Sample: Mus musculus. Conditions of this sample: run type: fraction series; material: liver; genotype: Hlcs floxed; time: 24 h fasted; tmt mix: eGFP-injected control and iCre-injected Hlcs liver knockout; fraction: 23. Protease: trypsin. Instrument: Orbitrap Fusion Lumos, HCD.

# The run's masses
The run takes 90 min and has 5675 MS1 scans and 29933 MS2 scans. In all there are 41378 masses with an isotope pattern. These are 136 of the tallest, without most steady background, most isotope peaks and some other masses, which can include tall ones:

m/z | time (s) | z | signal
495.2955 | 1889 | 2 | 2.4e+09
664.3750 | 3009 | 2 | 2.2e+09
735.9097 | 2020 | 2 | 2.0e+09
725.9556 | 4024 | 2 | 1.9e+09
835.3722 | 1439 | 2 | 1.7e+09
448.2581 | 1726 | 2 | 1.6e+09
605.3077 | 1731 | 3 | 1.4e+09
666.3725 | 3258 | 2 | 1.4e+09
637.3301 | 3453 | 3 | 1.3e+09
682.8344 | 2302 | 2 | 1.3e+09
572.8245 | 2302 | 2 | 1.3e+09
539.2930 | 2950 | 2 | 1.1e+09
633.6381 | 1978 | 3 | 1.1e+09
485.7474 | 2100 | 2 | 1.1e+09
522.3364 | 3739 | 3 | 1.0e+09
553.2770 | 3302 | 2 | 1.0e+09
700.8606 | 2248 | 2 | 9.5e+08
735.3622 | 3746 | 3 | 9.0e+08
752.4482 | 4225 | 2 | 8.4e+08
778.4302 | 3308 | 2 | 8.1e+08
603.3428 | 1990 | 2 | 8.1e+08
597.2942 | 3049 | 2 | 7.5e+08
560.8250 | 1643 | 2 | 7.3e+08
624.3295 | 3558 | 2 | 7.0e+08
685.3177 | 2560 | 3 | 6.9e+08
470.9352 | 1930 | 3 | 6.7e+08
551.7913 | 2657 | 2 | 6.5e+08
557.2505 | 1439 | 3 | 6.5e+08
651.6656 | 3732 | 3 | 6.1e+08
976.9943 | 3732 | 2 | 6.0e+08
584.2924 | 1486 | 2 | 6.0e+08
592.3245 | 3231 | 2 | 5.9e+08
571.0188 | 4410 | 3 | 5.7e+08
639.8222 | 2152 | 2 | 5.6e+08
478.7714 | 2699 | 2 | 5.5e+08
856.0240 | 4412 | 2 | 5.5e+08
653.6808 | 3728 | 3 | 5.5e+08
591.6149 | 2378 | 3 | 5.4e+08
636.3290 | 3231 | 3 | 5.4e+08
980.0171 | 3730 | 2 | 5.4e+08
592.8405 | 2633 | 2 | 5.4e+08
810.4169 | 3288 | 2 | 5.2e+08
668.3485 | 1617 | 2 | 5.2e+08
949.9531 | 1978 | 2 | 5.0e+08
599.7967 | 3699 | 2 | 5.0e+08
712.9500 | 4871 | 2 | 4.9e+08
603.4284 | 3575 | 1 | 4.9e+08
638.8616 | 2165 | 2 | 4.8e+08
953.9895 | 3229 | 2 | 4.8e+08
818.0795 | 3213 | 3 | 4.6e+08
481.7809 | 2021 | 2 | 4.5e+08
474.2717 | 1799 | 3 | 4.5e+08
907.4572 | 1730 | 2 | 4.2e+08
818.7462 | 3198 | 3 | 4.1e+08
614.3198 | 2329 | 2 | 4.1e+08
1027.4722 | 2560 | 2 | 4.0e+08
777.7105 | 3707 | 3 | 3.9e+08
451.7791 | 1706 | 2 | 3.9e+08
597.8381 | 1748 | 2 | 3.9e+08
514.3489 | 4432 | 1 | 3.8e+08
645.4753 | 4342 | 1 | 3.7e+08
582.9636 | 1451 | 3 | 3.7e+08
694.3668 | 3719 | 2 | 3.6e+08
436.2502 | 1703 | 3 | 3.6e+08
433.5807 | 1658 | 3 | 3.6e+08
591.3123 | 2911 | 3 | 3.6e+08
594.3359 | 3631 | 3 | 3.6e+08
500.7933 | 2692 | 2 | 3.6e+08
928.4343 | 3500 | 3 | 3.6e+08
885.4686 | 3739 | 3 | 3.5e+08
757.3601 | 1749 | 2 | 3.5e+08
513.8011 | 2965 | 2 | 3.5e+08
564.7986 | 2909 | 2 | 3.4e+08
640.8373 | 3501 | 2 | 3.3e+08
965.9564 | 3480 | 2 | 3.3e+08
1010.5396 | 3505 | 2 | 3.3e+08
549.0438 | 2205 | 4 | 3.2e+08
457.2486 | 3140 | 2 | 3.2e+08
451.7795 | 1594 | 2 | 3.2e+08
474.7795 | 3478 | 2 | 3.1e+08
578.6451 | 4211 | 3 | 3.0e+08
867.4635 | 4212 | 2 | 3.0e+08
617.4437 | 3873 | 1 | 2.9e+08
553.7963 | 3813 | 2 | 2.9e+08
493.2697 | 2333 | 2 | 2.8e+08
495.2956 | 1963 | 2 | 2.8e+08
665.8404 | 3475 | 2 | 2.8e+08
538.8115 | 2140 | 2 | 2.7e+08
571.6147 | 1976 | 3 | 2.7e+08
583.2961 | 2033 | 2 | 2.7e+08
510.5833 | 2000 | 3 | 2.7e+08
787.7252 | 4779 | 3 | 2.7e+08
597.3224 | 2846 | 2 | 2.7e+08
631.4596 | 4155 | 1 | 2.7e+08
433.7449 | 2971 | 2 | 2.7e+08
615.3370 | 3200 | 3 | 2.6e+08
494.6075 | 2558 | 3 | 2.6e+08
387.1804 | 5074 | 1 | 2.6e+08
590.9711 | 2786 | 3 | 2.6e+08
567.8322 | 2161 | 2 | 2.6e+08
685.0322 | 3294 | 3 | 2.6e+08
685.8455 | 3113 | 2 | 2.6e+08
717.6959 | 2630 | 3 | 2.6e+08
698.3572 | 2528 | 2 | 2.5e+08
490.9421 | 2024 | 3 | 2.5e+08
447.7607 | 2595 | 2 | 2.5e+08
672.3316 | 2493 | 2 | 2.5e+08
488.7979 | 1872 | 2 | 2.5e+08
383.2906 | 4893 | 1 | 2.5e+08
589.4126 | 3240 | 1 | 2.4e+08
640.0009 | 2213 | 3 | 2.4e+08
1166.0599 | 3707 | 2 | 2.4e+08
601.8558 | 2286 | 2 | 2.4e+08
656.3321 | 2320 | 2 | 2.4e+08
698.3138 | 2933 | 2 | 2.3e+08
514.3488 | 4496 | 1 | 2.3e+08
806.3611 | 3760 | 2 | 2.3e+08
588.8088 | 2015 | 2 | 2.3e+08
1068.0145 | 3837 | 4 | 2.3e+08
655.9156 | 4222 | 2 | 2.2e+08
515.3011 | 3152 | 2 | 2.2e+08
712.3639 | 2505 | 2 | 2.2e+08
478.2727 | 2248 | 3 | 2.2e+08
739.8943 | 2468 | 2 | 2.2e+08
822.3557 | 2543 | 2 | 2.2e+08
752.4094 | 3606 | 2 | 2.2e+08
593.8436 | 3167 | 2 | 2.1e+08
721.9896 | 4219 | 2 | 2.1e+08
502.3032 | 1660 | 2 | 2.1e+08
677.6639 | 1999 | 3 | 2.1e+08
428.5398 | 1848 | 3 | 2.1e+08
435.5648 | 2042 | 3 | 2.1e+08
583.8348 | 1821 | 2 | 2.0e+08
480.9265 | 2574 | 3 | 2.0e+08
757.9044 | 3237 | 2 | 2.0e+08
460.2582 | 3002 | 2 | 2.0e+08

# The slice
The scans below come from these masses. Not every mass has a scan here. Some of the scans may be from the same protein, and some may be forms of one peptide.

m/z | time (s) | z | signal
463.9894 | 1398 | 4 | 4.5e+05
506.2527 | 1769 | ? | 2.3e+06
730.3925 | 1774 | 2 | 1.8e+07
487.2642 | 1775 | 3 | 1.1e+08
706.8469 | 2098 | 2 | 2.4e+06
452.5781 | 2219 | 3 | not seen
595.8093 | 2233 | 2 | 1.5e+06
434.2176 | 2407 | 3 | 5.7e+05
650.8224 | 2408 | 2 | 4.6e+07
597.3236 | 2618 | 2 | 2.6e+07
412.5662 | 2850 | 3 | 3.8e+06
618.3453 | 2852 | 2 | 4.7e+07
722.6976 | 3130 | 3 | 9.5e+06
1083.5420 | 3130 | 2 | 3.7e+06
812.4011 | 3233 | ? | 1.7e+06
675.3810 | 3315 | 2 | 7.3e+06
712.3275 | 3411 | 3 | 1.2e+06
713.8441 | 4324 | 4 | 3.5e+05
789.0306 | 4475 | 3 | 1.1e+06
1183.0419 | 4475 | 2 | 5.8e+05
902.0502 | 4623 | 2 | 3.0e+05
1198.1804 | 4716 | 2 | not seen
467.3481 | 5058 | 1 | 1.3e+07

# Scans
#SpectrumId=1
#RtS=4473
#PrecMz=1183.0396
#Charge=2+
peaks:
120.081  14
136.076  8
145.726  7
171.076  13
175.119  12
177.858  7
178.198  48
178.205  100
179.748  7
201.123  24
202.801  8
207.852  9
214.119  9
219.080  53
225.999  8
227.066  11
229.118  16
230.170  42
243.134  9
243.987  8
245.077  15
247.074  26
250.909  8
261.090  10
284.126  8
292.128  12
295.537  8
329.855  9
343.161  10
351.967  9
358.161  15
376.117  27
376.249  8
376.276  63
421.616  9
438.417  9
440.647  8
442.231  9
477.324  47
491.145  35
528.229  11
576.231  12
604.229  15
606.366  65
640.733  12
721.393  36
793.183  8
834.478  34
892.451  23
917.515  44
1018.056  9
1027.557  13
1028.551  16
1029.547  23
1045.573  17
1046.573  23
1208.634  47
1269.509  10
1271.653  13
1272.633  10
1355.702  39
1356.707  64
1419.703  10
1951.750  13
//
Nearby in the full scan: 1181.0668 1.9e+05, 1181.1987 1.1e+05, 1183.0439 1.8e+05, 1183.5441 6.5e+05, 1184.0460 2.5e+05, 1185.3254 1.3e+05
Explained peaks:
120.08: immonium F
136.08: immonium Y
219.08: a2
230.17: cleaved tag
247.07: b2
343.16: internal ENV
358.16: internal EDL
376.12: b3
376.28: y1
477.32: y2
491.15: b4
576.23: a5
604.23: b5
606.37: y3
721.39: y4
834.48: y5
917.52: y6-64
1045.57: y7-64
1208.63: y8-64
1272.63: y8
1355.70: y9-64
1419.70: y9
Possible peptides: {"DMEDLENVFYQM[Oxidation]IDETK[TMT6plex]": "confident"}

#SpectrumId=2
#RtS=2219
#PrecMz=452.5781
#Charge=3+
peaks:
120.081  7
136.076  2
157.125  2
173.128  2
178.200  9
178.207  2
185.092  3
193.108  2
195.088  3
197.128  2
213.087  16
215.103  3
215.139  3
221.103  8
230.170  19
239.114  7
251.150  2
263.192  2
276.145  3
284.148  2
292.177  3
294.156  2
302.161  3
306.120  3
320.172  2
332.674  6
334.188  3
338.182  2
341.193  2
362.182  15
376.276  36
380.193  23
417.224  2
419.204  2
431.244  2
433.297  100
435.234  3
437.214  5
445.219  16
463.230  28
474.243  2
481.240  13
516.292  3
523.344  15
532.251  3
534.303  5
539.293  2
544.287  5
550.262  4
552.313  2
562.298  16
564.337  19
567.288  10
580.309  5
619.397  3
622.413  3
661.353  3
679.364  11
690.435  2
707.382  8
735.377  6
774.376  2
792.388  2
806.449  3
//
Explained peaks:
185.09: internal PD-28
197.13: internal VP
213.09: internal PD
215.14: a2
221.10: internal HT-18
230.17: cleaved tag
239.11: internal HT
251.15: internal IH
320.17: internal HTV-18
338.18: internal HTV
362.18: b3-18
376.28: y1
380.19: b3
433.30: y2
435.23: internal HTVP
463.23: b4-18
481.24: b4
552.31: a5
562.30: b5-18
564.34: y3
580.31: b5
661.35: y4-18
679.36: y4
774.38: b7-18
792.39: b7
Possible peptides: {"EIHTVPDMGK[TMT6plex]": "confident"}

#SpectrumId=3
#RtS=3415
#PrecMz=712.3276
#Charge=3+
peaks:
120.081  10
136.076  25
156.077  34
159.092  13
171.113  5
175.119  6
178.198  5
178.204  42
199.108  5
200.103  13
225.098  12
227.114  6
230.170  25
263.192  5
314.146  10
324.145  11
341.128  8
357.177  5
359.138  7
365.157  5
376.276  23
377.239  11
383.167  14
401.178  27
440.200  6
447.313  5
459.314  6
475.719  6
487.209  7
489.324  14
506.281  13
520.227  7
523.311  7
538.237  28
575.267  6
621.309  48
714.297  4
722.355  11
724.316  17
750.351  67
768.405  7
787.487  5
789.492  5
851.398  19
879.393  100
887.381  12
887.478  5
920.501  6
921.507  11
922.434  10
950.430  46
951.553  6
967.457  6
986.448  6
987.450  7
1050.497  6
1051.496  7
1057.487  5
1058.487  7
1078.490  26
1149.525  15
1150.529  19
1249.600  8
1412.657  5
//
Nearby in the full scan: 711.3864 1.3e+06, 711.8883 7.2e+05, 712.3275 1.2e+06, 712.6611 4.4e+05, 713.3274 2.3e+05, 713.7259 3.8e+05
Explained peaks:
120.08: immonium F
136.08: immonium Y
156.08: y1
159.09: immonium W
171.11: internal AV
200.10: internal AQ
225.10: internal HS
227.11: y2
230.17: cleaved tag
314.15: y3
324.15: internal WH
377.24: b1
383.17: y4-18
401.18: y4
487.21: internal YWH
506.28: b2
520.23: y5-18
538.24: y5
621.31: b3
722.36: a4
724.32: y6
750.35: b4
851.40: a5
879.39: b5
887.38: y7
922.43: a6
950.43: b6
986.45: y8
987.45: y8 isotope
1050.50: a7
1051.50: a7 isotope
1057.49: y9
1078.49: b7
1149.53: b8
1150.53: b8 isotope
Possible peptides: {"[TMT6plex]-FEDEEAQAVYWHSSAH": "confident"}

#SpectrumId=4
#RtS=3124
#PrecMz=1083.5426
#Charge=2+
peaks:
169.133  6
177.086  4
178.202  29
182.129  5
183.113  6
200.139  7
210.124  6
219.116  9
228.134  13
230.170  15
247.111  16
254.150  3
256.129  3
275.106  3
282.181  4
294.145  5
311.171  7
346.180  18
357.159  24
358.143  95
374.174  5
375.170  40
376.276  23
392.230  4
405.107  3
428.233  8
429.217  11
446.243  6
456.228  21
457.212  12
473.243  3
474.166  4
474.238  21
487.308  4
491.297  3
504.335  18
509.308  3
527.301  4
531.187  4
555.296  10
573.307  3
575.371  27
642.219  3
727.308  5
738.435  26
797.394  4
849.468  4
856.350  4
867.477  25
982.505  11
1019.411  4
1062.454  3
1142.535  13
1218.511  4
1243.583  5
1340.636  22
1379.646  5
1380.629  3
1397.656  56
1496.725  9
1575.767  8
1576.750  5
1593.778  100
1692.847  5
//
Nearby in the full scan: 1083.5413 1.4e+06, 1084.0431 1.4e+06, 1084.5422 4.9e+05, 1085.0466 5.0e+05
Explained peaks:
200.14: a2
210.12: b2-18
219.12: internal VM[Oxidation]-28
228.13: b2
230.17: cleaved tag
247.11: internal VM[Oxidation]
254.15: internal PVG
256.13: internal GPT
311.17: b3-64
346.18: internal VM[Oxidation]V
357.16: b3-18
358.14: b3-17
375.17: b3
376.28: y1
405.11: internal C[Carbamidomethyl]DE
446.24: a4
456.23: b4-18
457.21: b4-17
474.17: internal PTC[Carbamidomethyl]D
474.24: b4
487.31: y2-17
504.34: y2
509.31: b5-64
555.30: b5-18
573.31: b5
575.37: y3
738.44: y4
797.39: y12^2+
849.47: y5-18
867.48: y5
982.51: y6
1142.54: y7
1243.58: y8
1340.64: y9
1379.65: y10-18
1380.63: y10-17
1397.66: y10
1496.73: y11
1575.77: y12-18
1576.75: y12-17
1593.78: y12
1692.85: y13
Possible peptides: {"QVM[Oxidation]VVPVGPTC[Carbamidomethyl]DEYAQK[TMT6plex]": "confident"}

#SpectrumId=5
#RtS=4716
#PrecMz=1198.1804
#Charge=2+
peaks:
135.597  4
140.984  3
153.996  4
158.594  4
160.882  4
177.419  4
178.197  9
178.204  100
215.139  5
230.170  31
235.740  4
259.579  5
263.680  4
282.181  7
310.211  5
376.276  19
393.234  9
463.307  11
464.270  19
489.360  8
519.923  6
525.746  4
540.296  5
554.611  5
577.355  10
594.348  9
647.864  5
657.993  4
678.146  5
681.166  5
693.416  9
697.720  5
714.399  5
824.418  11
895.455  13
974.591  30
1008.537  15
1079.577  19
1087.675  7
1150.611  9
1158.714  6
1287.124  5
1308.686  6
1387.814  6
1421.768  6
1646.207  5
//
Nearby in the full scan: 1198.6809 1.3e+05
Explained peaks:
230.17: cleaved tag
282.18: internal ALP
376.28: y1
393.23: b1
463.31: y2
464.27: b2
577.36: b3
594.35: y3
693.42: y4
824.42: b5
895.46: b6
974.59: y7
1008.54: b7
1079.58: b8
1087.68: y8
1150.61: b9
1158.71: y9
1308.69: b11
1387.81: y12
1421.77: b12
Possible peptides: {"[TMT6plex]-YAIC[Carbamidomethyl]SALAASALPALVMSK[TMT6plex]": "confident"}

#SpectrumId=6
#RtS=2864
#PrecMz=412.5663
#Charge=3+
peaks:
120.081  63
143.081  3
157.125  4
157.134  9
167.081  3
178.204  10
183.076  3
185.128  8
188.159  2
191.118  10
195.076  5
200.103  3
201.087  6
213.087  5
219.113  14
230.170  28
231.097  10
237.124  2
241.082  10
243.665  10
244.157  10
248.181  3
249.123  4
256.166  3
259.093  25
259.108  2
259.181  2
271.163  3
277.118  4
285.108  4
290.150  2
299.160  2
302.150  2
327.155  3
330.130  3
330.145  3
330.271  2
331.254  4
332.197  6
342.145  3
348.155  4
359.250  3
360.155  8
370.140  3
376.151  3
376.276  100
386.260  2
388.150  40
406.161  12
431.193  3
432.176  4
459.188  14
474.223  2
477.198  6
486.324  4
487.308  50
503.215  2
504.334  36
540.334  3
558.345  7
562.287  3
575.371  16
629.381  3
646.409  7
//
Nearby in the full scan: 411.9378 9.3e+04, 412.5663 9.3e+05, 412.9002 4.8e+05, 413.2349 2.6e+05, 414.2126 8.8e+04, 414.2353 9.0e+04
Explained peaks:
120.08: immonium F
143.08: internal AA
157.13: internal AL-28
185.13: internal AL
191.12: internal FA-28
200.10: internal AQ
219.11: internal FA
230.17: cleaved tag
231.10: a2
241.08: b2-18
244.16: y2-17^2+
249.12: internal EF-28
256.17: internal ALA
259.09: b2
259.11: internal EF-18
277.12: internal EF
330.15: internal EFA-18
332.20: internal FAL
348.16: internal EFA
359.25: y1-17
376.28: y1
388.15: b3-18
406.16: b3
459.19: b4-18
477.20: b4
486.32: y2-18
487.31: y2-17
504.33: y2
558.35: y3-17
575.37: y3
629.38: y4-17
646.41: y4
Possible peptides: {"EEFALAAQK[TMT6plex]": "confident"}

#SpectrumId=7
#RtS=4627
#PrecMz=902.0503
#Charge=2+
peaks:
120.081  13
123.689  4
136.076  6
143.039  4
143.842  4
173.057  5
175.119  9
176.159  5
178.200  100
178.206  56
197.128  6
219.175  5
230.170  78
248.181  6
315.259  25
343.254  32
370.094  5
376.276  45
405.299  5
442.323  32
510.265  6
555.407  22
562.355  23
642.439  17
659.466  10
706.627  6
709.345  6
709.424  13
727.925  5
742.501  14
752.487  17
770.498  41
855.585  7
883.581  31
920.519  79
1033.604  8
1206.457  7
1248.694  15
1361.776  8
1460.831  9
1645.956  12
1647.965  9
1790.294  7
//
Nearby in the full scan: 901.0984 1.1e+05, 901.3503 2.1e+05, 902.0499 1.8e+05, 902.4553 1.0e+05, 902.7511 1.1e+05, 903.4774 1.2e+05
Explained peaks:
120.08: immonium F
230.17: cleaved tag
315.26: a1
343.25: b1
376.28: y1
442.32: b2
555.41: b3
562.36: y2
642.44: b4
709.42: y3
742.50: a5
752.49: b5-18
770.50: b5
855.59: a6
883.58: b6
920.52: y5
1033.60: y6
1248.69: y8
1361.78: y9
Possible peptides: {"[TMT6plex]-LVLSQLPNFWK[TMT6plex]": "confident"}

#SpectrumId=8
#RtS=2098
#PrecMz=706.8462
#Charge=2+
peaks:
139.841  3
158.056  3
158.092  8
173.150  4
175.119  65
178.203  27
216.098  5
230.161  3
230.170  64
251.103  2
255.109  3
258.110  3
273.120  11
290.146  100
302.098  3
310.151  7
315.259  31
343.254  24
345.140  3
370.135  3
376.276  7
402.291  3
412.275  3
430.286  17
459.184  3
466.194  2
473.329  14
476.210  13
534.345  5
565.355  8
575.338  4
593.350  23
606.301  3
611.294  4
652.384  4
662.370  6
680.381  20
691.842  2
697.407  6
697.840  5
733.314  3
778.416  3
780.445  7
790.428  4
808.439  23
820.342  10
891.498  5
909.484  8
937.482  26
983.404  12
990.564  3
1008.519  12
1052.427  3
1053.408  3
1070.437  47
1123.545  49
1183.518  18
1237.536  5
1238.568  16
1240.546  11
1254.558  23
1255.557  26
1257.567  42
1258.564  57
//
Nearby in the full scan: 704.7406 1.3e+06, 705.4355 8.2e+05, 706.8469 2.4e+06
Explained peaks:
158.09: y1-17
175.12: y1
216.10: internal SQ
230.17: cleaved tag
251.10: internal SY
258.11: internal QE
273.12: y2-17
290.15: y2
302.10: internal ADD
315.26: a1
343.25: b1
345.14: internal SQE
402.29: a2
412.28: b2-18
430.29: b2
459.18: y4-17
466.19: internal SYSQ
476.21: y4
565.36: a3
575.34: b3-18
593.35: b3
652.38: a4
662.37: b4-18
680.38: b4
697.84: prec-18^2+
733.31: y6
780.45: a5
790.43: b5-18
808.44: b5
820.34: y7
909.48: a6
937.48: b6
983.40: y8
1008.52: b7
1052.43: y9-18
1053.41: y9-17
1070.44: y9
1123.55: b8
1238.57: b9
Possible peptides: {"[TMT6plex]-ISYSQEADDR": "confident"}

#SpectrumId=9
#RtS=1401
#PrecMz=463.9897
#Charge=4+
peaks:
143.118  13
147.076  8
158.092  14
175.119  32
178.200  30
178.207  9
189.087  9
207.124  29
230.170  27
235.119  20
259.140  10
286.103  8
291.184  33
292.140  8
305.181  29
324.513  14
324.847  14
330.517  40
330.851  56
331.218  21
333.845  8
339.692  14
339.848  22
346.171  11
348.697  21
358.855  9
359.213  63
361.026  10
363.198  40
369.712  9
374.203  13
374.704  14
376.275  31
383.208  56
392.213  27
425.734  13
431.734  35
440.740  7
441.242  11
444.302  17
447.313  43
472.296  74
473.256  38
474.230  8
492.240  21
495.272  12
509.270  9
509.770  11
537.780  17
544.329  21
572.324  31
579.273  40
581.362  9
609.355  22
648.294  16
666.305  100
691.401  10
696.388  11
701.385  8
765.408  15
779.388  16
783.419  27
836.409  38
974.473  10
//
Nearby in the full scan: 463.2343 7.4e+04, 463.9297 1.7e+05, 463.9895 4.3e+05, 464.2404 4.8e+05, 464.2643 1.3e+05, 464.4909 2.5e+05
Explained peaks:
158.09: y1-17
175.12: y1
189.09: internal ST
207.12: internal PH-28
230.17: cleaved tag
235.12: internal PH
259.14: y2-17
292.14: internal PHG
305.18: b3^2+
331.22: a1
339.69: b4-18^2+
339.85: b7^3+
346.17: y3-17
348.70: b4^2+
358.86: b8^3+
359.21: b1
363.20: y3
383.21: b5-18^2+
392.21: b5^2+
431.73: b6-18^2+
440.74: b6^2+
444.30: a2
472.30: b2
474.23: y4-18
492.24: y4
509.27: b7^2+
509.77: b7^2+ isotope
537.78: b8^2+
579.27: y5
581.36: a3
609.36: b3
648.29: y6-18
666.31: y6
696.39: b4
765.41: b5-18
779.39: y7
783.42: b5
836.41: y8
Possible peptides: {"[TMT6plex]-ELHSSPHGLSSESTR": "confident"}

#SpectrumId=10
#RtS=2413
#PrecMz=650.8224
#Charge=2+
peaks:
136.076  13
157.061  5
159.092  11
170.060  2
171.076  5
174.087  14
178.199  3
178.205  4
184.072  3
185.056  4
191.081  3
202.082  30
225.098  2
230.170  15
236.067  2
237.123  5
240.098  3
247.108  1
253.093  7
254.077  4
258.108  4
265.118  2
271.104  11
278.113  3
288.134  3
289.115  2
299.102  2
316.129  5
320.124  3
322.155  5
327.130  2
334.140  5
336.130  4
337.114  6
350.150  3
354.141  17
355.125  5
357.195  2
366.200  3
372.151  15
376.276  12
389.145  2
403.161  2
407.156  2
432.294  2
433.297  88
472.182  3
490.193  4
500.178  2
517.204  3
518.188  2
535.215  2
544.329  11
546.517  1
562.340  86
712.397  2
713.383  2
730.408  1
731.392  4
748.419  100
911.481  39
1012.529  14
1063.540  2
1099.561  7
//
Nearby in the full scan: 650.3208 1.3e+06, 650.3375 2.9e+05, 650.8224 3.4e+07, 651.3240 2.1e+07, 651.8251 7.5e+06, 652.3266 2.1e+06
Explained peaks:
136.08: immonium Y
159.09: immonium W
174.09: a2
184.07: b2-18
185.06: b2-17
202.08: b2
230.17: cleaved tag
237.12: internal TY-28
247.11: internal TY-18
265.12: internal TY
271.10: b3-18
288.13: internal WE-28
289.12: b3
316.13: internal WE
322.16: internal YW-28
350.15: internal YW
366.20: y4-17^2+
372.15: b4-18
376.28: y1
433.30: y2
535.22: b5-18
544.33: y3-18
562.34: y3
730.41: y4-18
731.39: y4-17
748.42: y4
911.48: y5
1012.53: y6
1099.56: y7
Possible peptides: {"NSSTYWEGK[TMT6plex]": "confident"}

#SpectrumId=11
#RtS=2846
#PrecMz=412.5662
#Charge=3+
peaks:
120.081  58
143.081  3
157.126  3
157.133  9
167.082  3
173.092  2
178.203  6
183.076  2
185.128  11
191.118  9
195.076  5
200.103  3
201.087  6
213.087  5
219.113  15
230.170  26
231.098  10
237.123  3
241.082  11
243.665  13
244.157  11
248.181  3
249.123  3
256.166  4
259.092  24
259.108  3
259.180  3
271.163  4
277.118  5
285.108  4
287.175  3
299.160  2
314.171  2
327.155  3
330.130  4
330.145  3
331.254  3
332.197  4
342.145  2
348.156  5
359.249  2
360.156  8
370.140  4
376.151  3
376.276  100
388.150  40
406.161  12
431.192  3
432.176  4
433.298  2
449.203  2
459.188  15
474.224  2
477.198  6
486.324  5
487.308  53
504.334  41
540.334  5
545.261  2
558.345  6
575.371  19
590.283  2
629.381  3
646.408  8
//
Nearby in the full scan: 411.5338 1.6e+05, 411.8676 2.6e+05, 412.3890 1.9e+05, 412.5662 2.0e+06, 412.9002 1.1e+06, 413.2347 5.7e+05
Same precursor as scan 6 and at about the same time. Shared peaks include scan 6's b2, b3, b4, y1, y2, y3 and y4.
Explained peaks:
120.08: immonium F
143.08: internal AA
157.13: internal AL-28
185.13: internal AL
191.12: internal FA-28
200.10: internal AQ
219.11: internal FA
230.17: cleaved tag
231.10: a2
241.08: b2-18
244.16: y2-17^2+
249.12: internal EF-28
256.17: internal ALA
259.09: b2
259.11: internal EF-18
277.12: internal EF
330.15: internal EFA-18
332.20: internal FAL
348.16: internal EFA
359.25: y1-17
376.28: y1
388.15: b3-18
406.16: b3
449.20: a4
459.19: b4-18
477.20: b4
486.32: y2-18
487.31: y2-17
504.33: y2
558.35: y3-17
575.37: y3
590.28: b5
629.38: y4-17
646.41: y4
Possible peptides: {"EEFALAAQK[TMT6plex]": "confident"}

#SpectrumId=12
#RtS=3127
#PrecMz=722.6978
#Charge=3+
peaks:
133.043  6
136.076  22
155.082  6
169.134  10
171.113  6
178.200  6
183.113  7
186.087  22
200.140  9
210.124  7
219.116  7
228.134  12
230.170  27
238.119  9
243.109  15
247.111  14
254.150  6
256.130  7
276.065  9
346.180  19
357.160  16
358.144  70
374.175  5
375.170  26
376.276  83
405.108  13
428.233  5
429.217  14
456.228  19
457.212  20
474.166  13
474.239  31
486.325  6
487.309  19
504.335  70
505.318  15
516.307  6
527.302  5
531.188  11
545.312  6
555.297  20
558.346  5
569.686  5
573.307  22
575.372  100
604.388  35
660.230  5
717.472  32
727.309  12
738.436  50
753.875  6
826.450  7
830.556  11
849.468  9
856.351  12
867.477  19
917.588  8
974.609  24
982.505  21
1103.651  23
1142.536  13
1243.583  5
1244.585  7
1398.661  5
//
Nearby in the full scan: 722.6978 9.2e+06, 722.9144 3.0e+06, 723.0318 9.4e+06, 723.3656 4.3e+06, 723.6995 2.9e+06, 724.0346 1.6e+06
Same neutral mass as scan 4, at another charge and at about the same time. Recurring here: scan 4's y1, y2, y3, y4, y5, y6, y7 and y8.
Explained peaks:
133.04: immonium C(cam)
136.08: immonium Y
155.08: internal GP
200.14: a2
210.12: b2-18
219.12: internal VM[Oxidation]-28
228.13: b2
230.17: cleaved tag
238.12: internal GPT-18
247.11: internal VM[Oxidation]
254.15: internal PVG
256.13: internal GPT
276.07: internal C[Carbamidomethyl]D
346.18: internal VM[Oxidation]V
357.16: b3-18
358.14: b3-17
375.17: b3
376.28: y1
405.11: internal C[Carbamidomethyl]DE
456.23: b4-18
457.21: b4-17
474.17: internal PTC[Carbamidomethyl]D
474.24: b4
486.33: y2-18
487.31: y2-17
504.34: y2
545.31: a5
555.30: b5-18
558.35: y3-17
573.31: b5
575.37: y3
738.44: y4
826.45: b8
849.47: y5-18
867.48: y5
982.51: y6
1142.54: y7
1243.58: y8
1244.59: y8 isotope
Possible peptides: {"QVM[Oxidation]VVPVGPTC[Carbamidomethyl]DEYAQK[TMT6plex]": "confident"}

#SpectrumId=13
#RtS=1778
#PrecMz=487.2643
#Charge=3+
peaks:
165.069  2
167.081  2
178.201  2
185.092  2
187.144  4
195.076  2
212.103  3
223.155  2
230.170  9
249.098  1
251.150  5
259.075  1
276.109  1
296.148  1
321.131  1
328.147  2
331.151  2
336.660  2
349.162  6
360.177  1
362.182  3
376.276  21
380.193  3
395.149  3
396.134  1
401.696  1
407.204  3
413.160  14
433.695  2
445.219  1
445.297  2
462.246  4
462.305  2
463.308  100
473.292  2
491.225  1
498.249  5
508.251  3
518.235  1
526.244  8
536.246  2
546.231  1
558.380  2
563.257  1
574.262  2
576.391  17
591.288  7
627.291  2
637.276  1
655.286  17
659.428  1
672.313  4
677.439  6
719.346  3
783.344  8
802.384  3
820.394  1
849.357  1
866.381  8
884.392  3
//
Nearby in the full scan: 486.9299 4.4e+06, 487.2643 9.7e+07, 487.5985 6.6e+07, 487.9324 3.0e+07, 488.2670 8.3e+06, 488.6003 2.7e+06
Explained peaks:
212.10: b2-64
223.16: y2-18^2+
230.17: cleaved tag
251.15: internal HL
259.08: b2-17
328.15: b5^2+
349.16: b3-64
362.18: internal HLE-18
376.28: y1
380.19: internal HLE
395.15: b3-18
396.13: b3-17
413.16: b3
433.70: b7-18^2+
445.30: y2-18
462.25: b4-64
463.31: y2
498.25: a4
508.25: internal QHLE
526.24: b4
558.38: y3-18
576.39: y3
591.29: b5-64
627.29: a5
637.28: b5-18
655.29: b5
659.43: y4-18
677.44: y4
719.35: b6-64
783.34: b6
820.39: b7-64
866.38: b7-18
884.39: b7
Possible peptides: {"M[Oxidation]QHLEQTLSK[TMT6plex]": "confident"}

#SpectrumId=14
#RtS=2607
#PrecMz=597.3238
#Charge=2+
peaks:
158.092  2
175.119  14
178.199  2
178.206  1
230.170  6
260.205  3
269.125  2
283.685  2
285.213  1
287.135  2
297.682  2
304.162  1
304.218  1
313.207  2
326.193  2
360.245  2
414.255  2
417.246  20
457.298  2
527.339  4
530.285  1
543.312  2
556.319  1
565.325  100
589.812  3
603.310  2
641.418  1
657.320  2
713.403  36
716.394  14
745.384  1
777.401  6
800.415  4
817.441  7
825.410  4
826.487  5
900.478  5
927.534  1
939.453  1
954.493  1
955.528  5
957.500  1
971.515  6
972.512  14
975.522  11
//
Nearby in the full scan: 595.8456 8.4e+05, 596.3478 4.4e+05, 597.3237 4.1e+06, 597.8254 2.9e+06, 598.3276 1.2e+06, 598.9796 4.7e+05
Explained peaks:
158.09: y1-17
175.12: y1
230.17: cleaved tag
287.14: y2-17
304.16: y2
414.26: b2-64
417.25: y3
527.34: b3-64
565.33: prec-64^2+
603.31: y5
713.40: b5-64
716.39: y6
777.40: b5
800.42: y7-17
817.44: y7
826.49: b6-64
955.53: b7-64
Possible peptides: {"[TMT6plex]-M[Oxidation]TLADIER": "confident"}

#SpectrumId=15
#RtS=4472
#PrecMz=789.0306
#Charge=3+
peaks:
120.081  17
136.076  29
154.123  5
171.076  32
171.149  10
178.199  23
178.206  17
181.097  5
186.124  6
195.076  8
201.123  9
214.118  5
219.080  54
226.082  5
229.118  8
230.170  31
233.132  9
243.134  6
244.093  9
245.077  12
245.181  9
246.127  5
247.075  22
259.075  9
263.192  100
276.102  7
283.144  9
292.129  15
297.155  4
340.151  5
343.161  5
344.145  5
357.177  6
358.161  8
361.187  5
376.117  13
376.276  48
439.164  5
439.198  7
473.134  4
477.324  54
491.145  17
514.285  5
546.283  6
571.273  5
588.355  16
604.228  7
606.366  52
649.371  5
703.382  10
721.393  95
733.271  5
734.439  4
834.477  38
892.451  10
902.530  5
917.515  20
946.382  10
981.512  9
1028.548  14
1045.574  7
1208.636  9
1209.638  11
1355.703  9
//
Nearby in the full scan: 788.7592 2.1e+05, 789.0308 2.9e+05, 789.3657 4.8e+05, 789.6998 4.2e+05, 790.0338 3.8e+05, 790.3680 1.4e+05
Same neutral mass as scan 1, in a different charge state and at about the same time. Shared peaks include scan 1's b3, b4, b5, y1, y2, y3, y4 and y5.
Explained peaks:
120.08: immonium F
136.08: immonium Y
186.12: internal NV-28
201.12: internal DL-28
214.12: internal NV
219.08: a2
226.08: internal EN-18
229.12: internal DL
230.17: cleaved tag
243.13: internal LE
244.09: internal EN
245.08: internal ED
247.08: b2
276.10: internal QM[Oxidation]
292.13: internal YQ
340.15: internal EDL-18
343.16: internal ENV
357.18: internal LEN
358.16: internal EDL
361.19: internal NVF
376.12: b3
376.28: y1
439.16: internal YQM[Oxidation]
439.20: internal FYQ
473.13: b4-18
477.32: y2
491.15: b4
546.28: y7-18^2+
588.36: y3-18
604.23: b5
606.37: y3
703.38: y4-18
721.39: y4
733.27: b6
834.48: y5
917.52: y6-64
946.38: b8
981.51: y6
1045.57: y7-64
1208.64: y8-64
1209.64: y8-64 isotope
1355.70: y9-64
Possible peptides: {"DMEDLENVFYQM[Oxidation]IDETK[TMT6plex]": "confident"}

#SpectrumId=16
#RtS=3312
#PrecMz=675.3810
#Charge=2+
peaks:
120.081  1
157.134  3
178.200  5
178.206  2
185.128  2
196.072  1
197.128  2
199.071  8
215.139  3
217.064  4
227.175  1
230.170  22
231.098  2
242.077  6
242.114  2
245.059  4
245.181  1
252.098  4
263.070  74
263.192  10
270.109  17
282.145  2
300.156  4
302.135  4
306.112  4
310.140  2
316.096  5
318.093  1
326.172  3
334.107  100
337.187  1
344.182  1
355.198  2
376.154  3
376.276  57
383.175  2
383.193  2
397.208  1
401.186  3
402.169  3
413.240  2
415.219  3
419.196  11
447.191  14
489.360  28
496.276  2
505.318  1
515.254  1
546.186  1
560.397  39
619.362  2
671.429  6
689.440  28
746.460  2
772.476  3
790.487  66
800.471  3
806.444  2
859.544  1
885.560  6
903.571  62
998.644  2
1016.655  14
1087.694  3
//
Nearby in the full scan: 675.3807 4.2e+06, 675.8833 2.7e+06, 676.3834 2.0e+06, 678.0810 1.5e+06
Explained peaks:
157.13: internal AI-28
185.13: internal AI
197.13: internal LT-18
199.07: b2-64
215.14: internal LT
227.18: internal IL
230.17: cleaved tag
231.10: internal TE
245.06: b2-18
263.07: b2
270.11: b3-64
300.16: internal DAI
302.14: internal TEA
306.11: a3
316.10: b3-18
326.17: internal LTE-18
334.11: b3
344.18: internal LTE
376.28: y1
383.19: b4-64
413.24: internal DAIL
415.22: internal LTEA
419.20: a4
447.19: b4
489.36: y2
496.28: b5-64
560.40: y3
671.43: y4-18
689.44: y4
772.48: y5-18
790.49: y5
885.56: y6-18
903.57: y6
998.64: y7-18
1016.66: y7
1087.69: y8
Possible peptides: {"M[Oxidation]DAILTEAIK[TMT6plex]": "confident"}

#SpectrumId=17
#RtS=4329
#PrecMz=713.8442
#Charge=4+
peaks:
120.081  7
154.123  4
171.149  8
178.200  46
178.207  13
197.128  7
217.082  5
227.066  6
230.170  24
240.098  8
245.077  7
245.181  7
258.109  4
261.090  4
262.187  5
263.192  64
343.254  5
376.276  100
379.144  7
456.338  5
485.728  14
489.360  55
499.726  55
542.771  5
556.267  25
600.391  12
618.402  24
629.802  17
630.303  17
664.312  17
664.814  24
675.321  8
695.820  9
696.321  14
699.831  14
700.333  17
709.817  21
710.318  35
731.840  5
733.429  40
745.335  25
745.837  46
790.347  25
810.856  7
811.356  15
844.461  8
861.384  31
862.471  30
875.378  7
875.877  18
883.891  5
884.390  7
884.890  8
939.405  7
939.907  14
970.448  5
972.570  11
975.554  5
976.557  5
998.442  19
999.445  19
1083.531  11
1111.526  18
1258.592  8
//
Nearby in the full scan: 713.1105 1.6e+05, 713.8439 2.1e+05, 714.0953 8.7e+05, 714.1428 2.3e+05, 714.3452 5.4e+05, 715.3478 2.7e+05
Explained peaks:
120.08: immonium F
217.08: internal ED-28
227.07: internal ED-18
230.17: cleaved tag
240.10: internal EQ-18
245.08: internal ED
245.18: y2^2+
258.11: internal EQ
261.09: internal ME
376.28: y1
379.14: internal FC[Carbamidomethyl]A
489.36: y2
499.73: b8^2+
556.27: b9^2+
600.39: y3-18
618.40: y3
629.80: b10^2+
630.30: b10^2+ isotope
675.32: b5
709.82: b11^2+
710.32: b11^2+ isotope
733.43: y4
745.34: b12^2+
790.35: b6
810.86: b13^2+
844.46: y5-18
861.38: b7
862.47: y5
875.38: b14^2+
939.41: b15^2+
939.91: b15^2+ isotope
970.45: a8
975.55: y6
976.56: y6 isotope
998.44: b8
999.45: b8 isotope
1083.53: a9
1111.53: b9
1258.59: b10
Possible peptides: {"RFQQDDAHIFC[Carbamidomethyl]AMEQIEDEIK[TMT6plex]": "confident"}

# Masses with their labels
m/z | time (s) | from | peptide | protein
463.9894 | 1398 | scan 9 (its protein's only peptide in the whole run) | [TMT6plex]-ELHSSPHGLSSESTR | Kctd17 (rests on one peptide)
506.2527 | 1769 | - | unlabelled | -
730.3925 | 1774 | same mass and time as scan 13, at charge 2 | M[Oxidation]QHLEQTLSK[TMT6plex] | Serpina1a (or a close relative)
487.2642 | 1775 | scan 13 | M[Oxidation]QHLEQTLSK[TMT6plex] | Serpina1a (or a close relative)
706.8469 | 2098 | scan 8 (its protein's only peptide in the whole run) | [TMT6plex]-ISYSQEADDR | Agps (rests on one peptide)
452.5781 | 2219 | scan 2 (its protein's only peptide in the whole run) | EIHTVPDMGK[TMT6plex] | Ptpa (rests on one peptide)
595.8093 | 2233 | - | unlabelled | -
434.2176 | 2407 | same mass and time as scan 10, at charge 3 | NSSTYWEGK[TMT6plex] | Tars1
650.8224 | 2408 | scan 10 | NSSTYWEGK[TMT6plex] | Tars1
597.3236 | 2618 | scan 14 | [TMT6plex]-M[Oxidation]TLADIER | Slc25a13
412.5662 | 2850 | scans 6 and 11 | EEFALAAQK[TMT6plex] | Slc25a13
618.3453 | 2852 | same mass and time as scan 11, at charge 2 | EEFALAAQK[TMT6plex] | Slc25a13
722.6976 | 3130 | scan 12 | QVM[Oxidation]VVPVGPTC[Carbamidomethyl]DEYAQK[TMT6plex] | Tars1
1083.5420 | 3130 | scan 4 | QVM[Oxidation]VVPVGPTC[Carbamidomethyl]DEYAQK[TMT6plex] | Tars1
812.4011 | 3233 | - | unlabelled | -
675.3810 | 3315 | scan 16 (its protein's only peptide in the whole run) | M[Oxidation]DAILTEAIK[TMT6plex] | Hp1bp3 (rests on one peptide)
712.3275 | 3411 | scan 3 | [TMT6plex]-FEDEEAQAVYWHSSAH | Tars1
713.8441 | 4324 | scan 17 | RFQQDDAHIFC[Carbamidomethyl]AMEQIEDEIK[TMT6plex] | Tars1
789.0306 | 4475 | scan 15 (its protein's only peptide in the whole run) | DMEDLENVFYQM[Oxidation]IDETK[TMT6plex] | Cfb (rests on one peptide)
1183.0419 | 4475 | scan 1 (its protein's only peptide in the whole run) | DMEDLENVFYQM[Oxidation]IDETK[TMT6plex] | Cfb (rests on one peptide)
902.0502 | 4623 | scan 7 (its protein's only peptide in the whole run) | [TMT6plex]-LVLSQLPNFWK[TMT6plex] | Exoc2 (rests on one peptide)
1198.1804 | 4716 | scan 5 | [TMT6plex]-YAIC[Carbamidomethyl]SALAASALPALVMSK[TMT6plex] | Rpl4
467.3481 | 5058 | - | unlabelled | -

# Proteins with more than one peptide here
- Scans 3, 4, 10, 12 and 17: 4 peptides of Threonine--tRNA ligase 1, cytoplasmic (Tars1, Q9D0R2). These scans cover residues 143-158, 279-287, 456-476 and 619-635 of its 722 residues.
- Scans 6, 11 and 14: 2 peptides of Electrogenic aspartate/glutamate antiporter SLC25A13, mitochondrial (Slc25a13, Q9QXX4). These scans cover residues 252-260 and 285-292 of its 676 residues.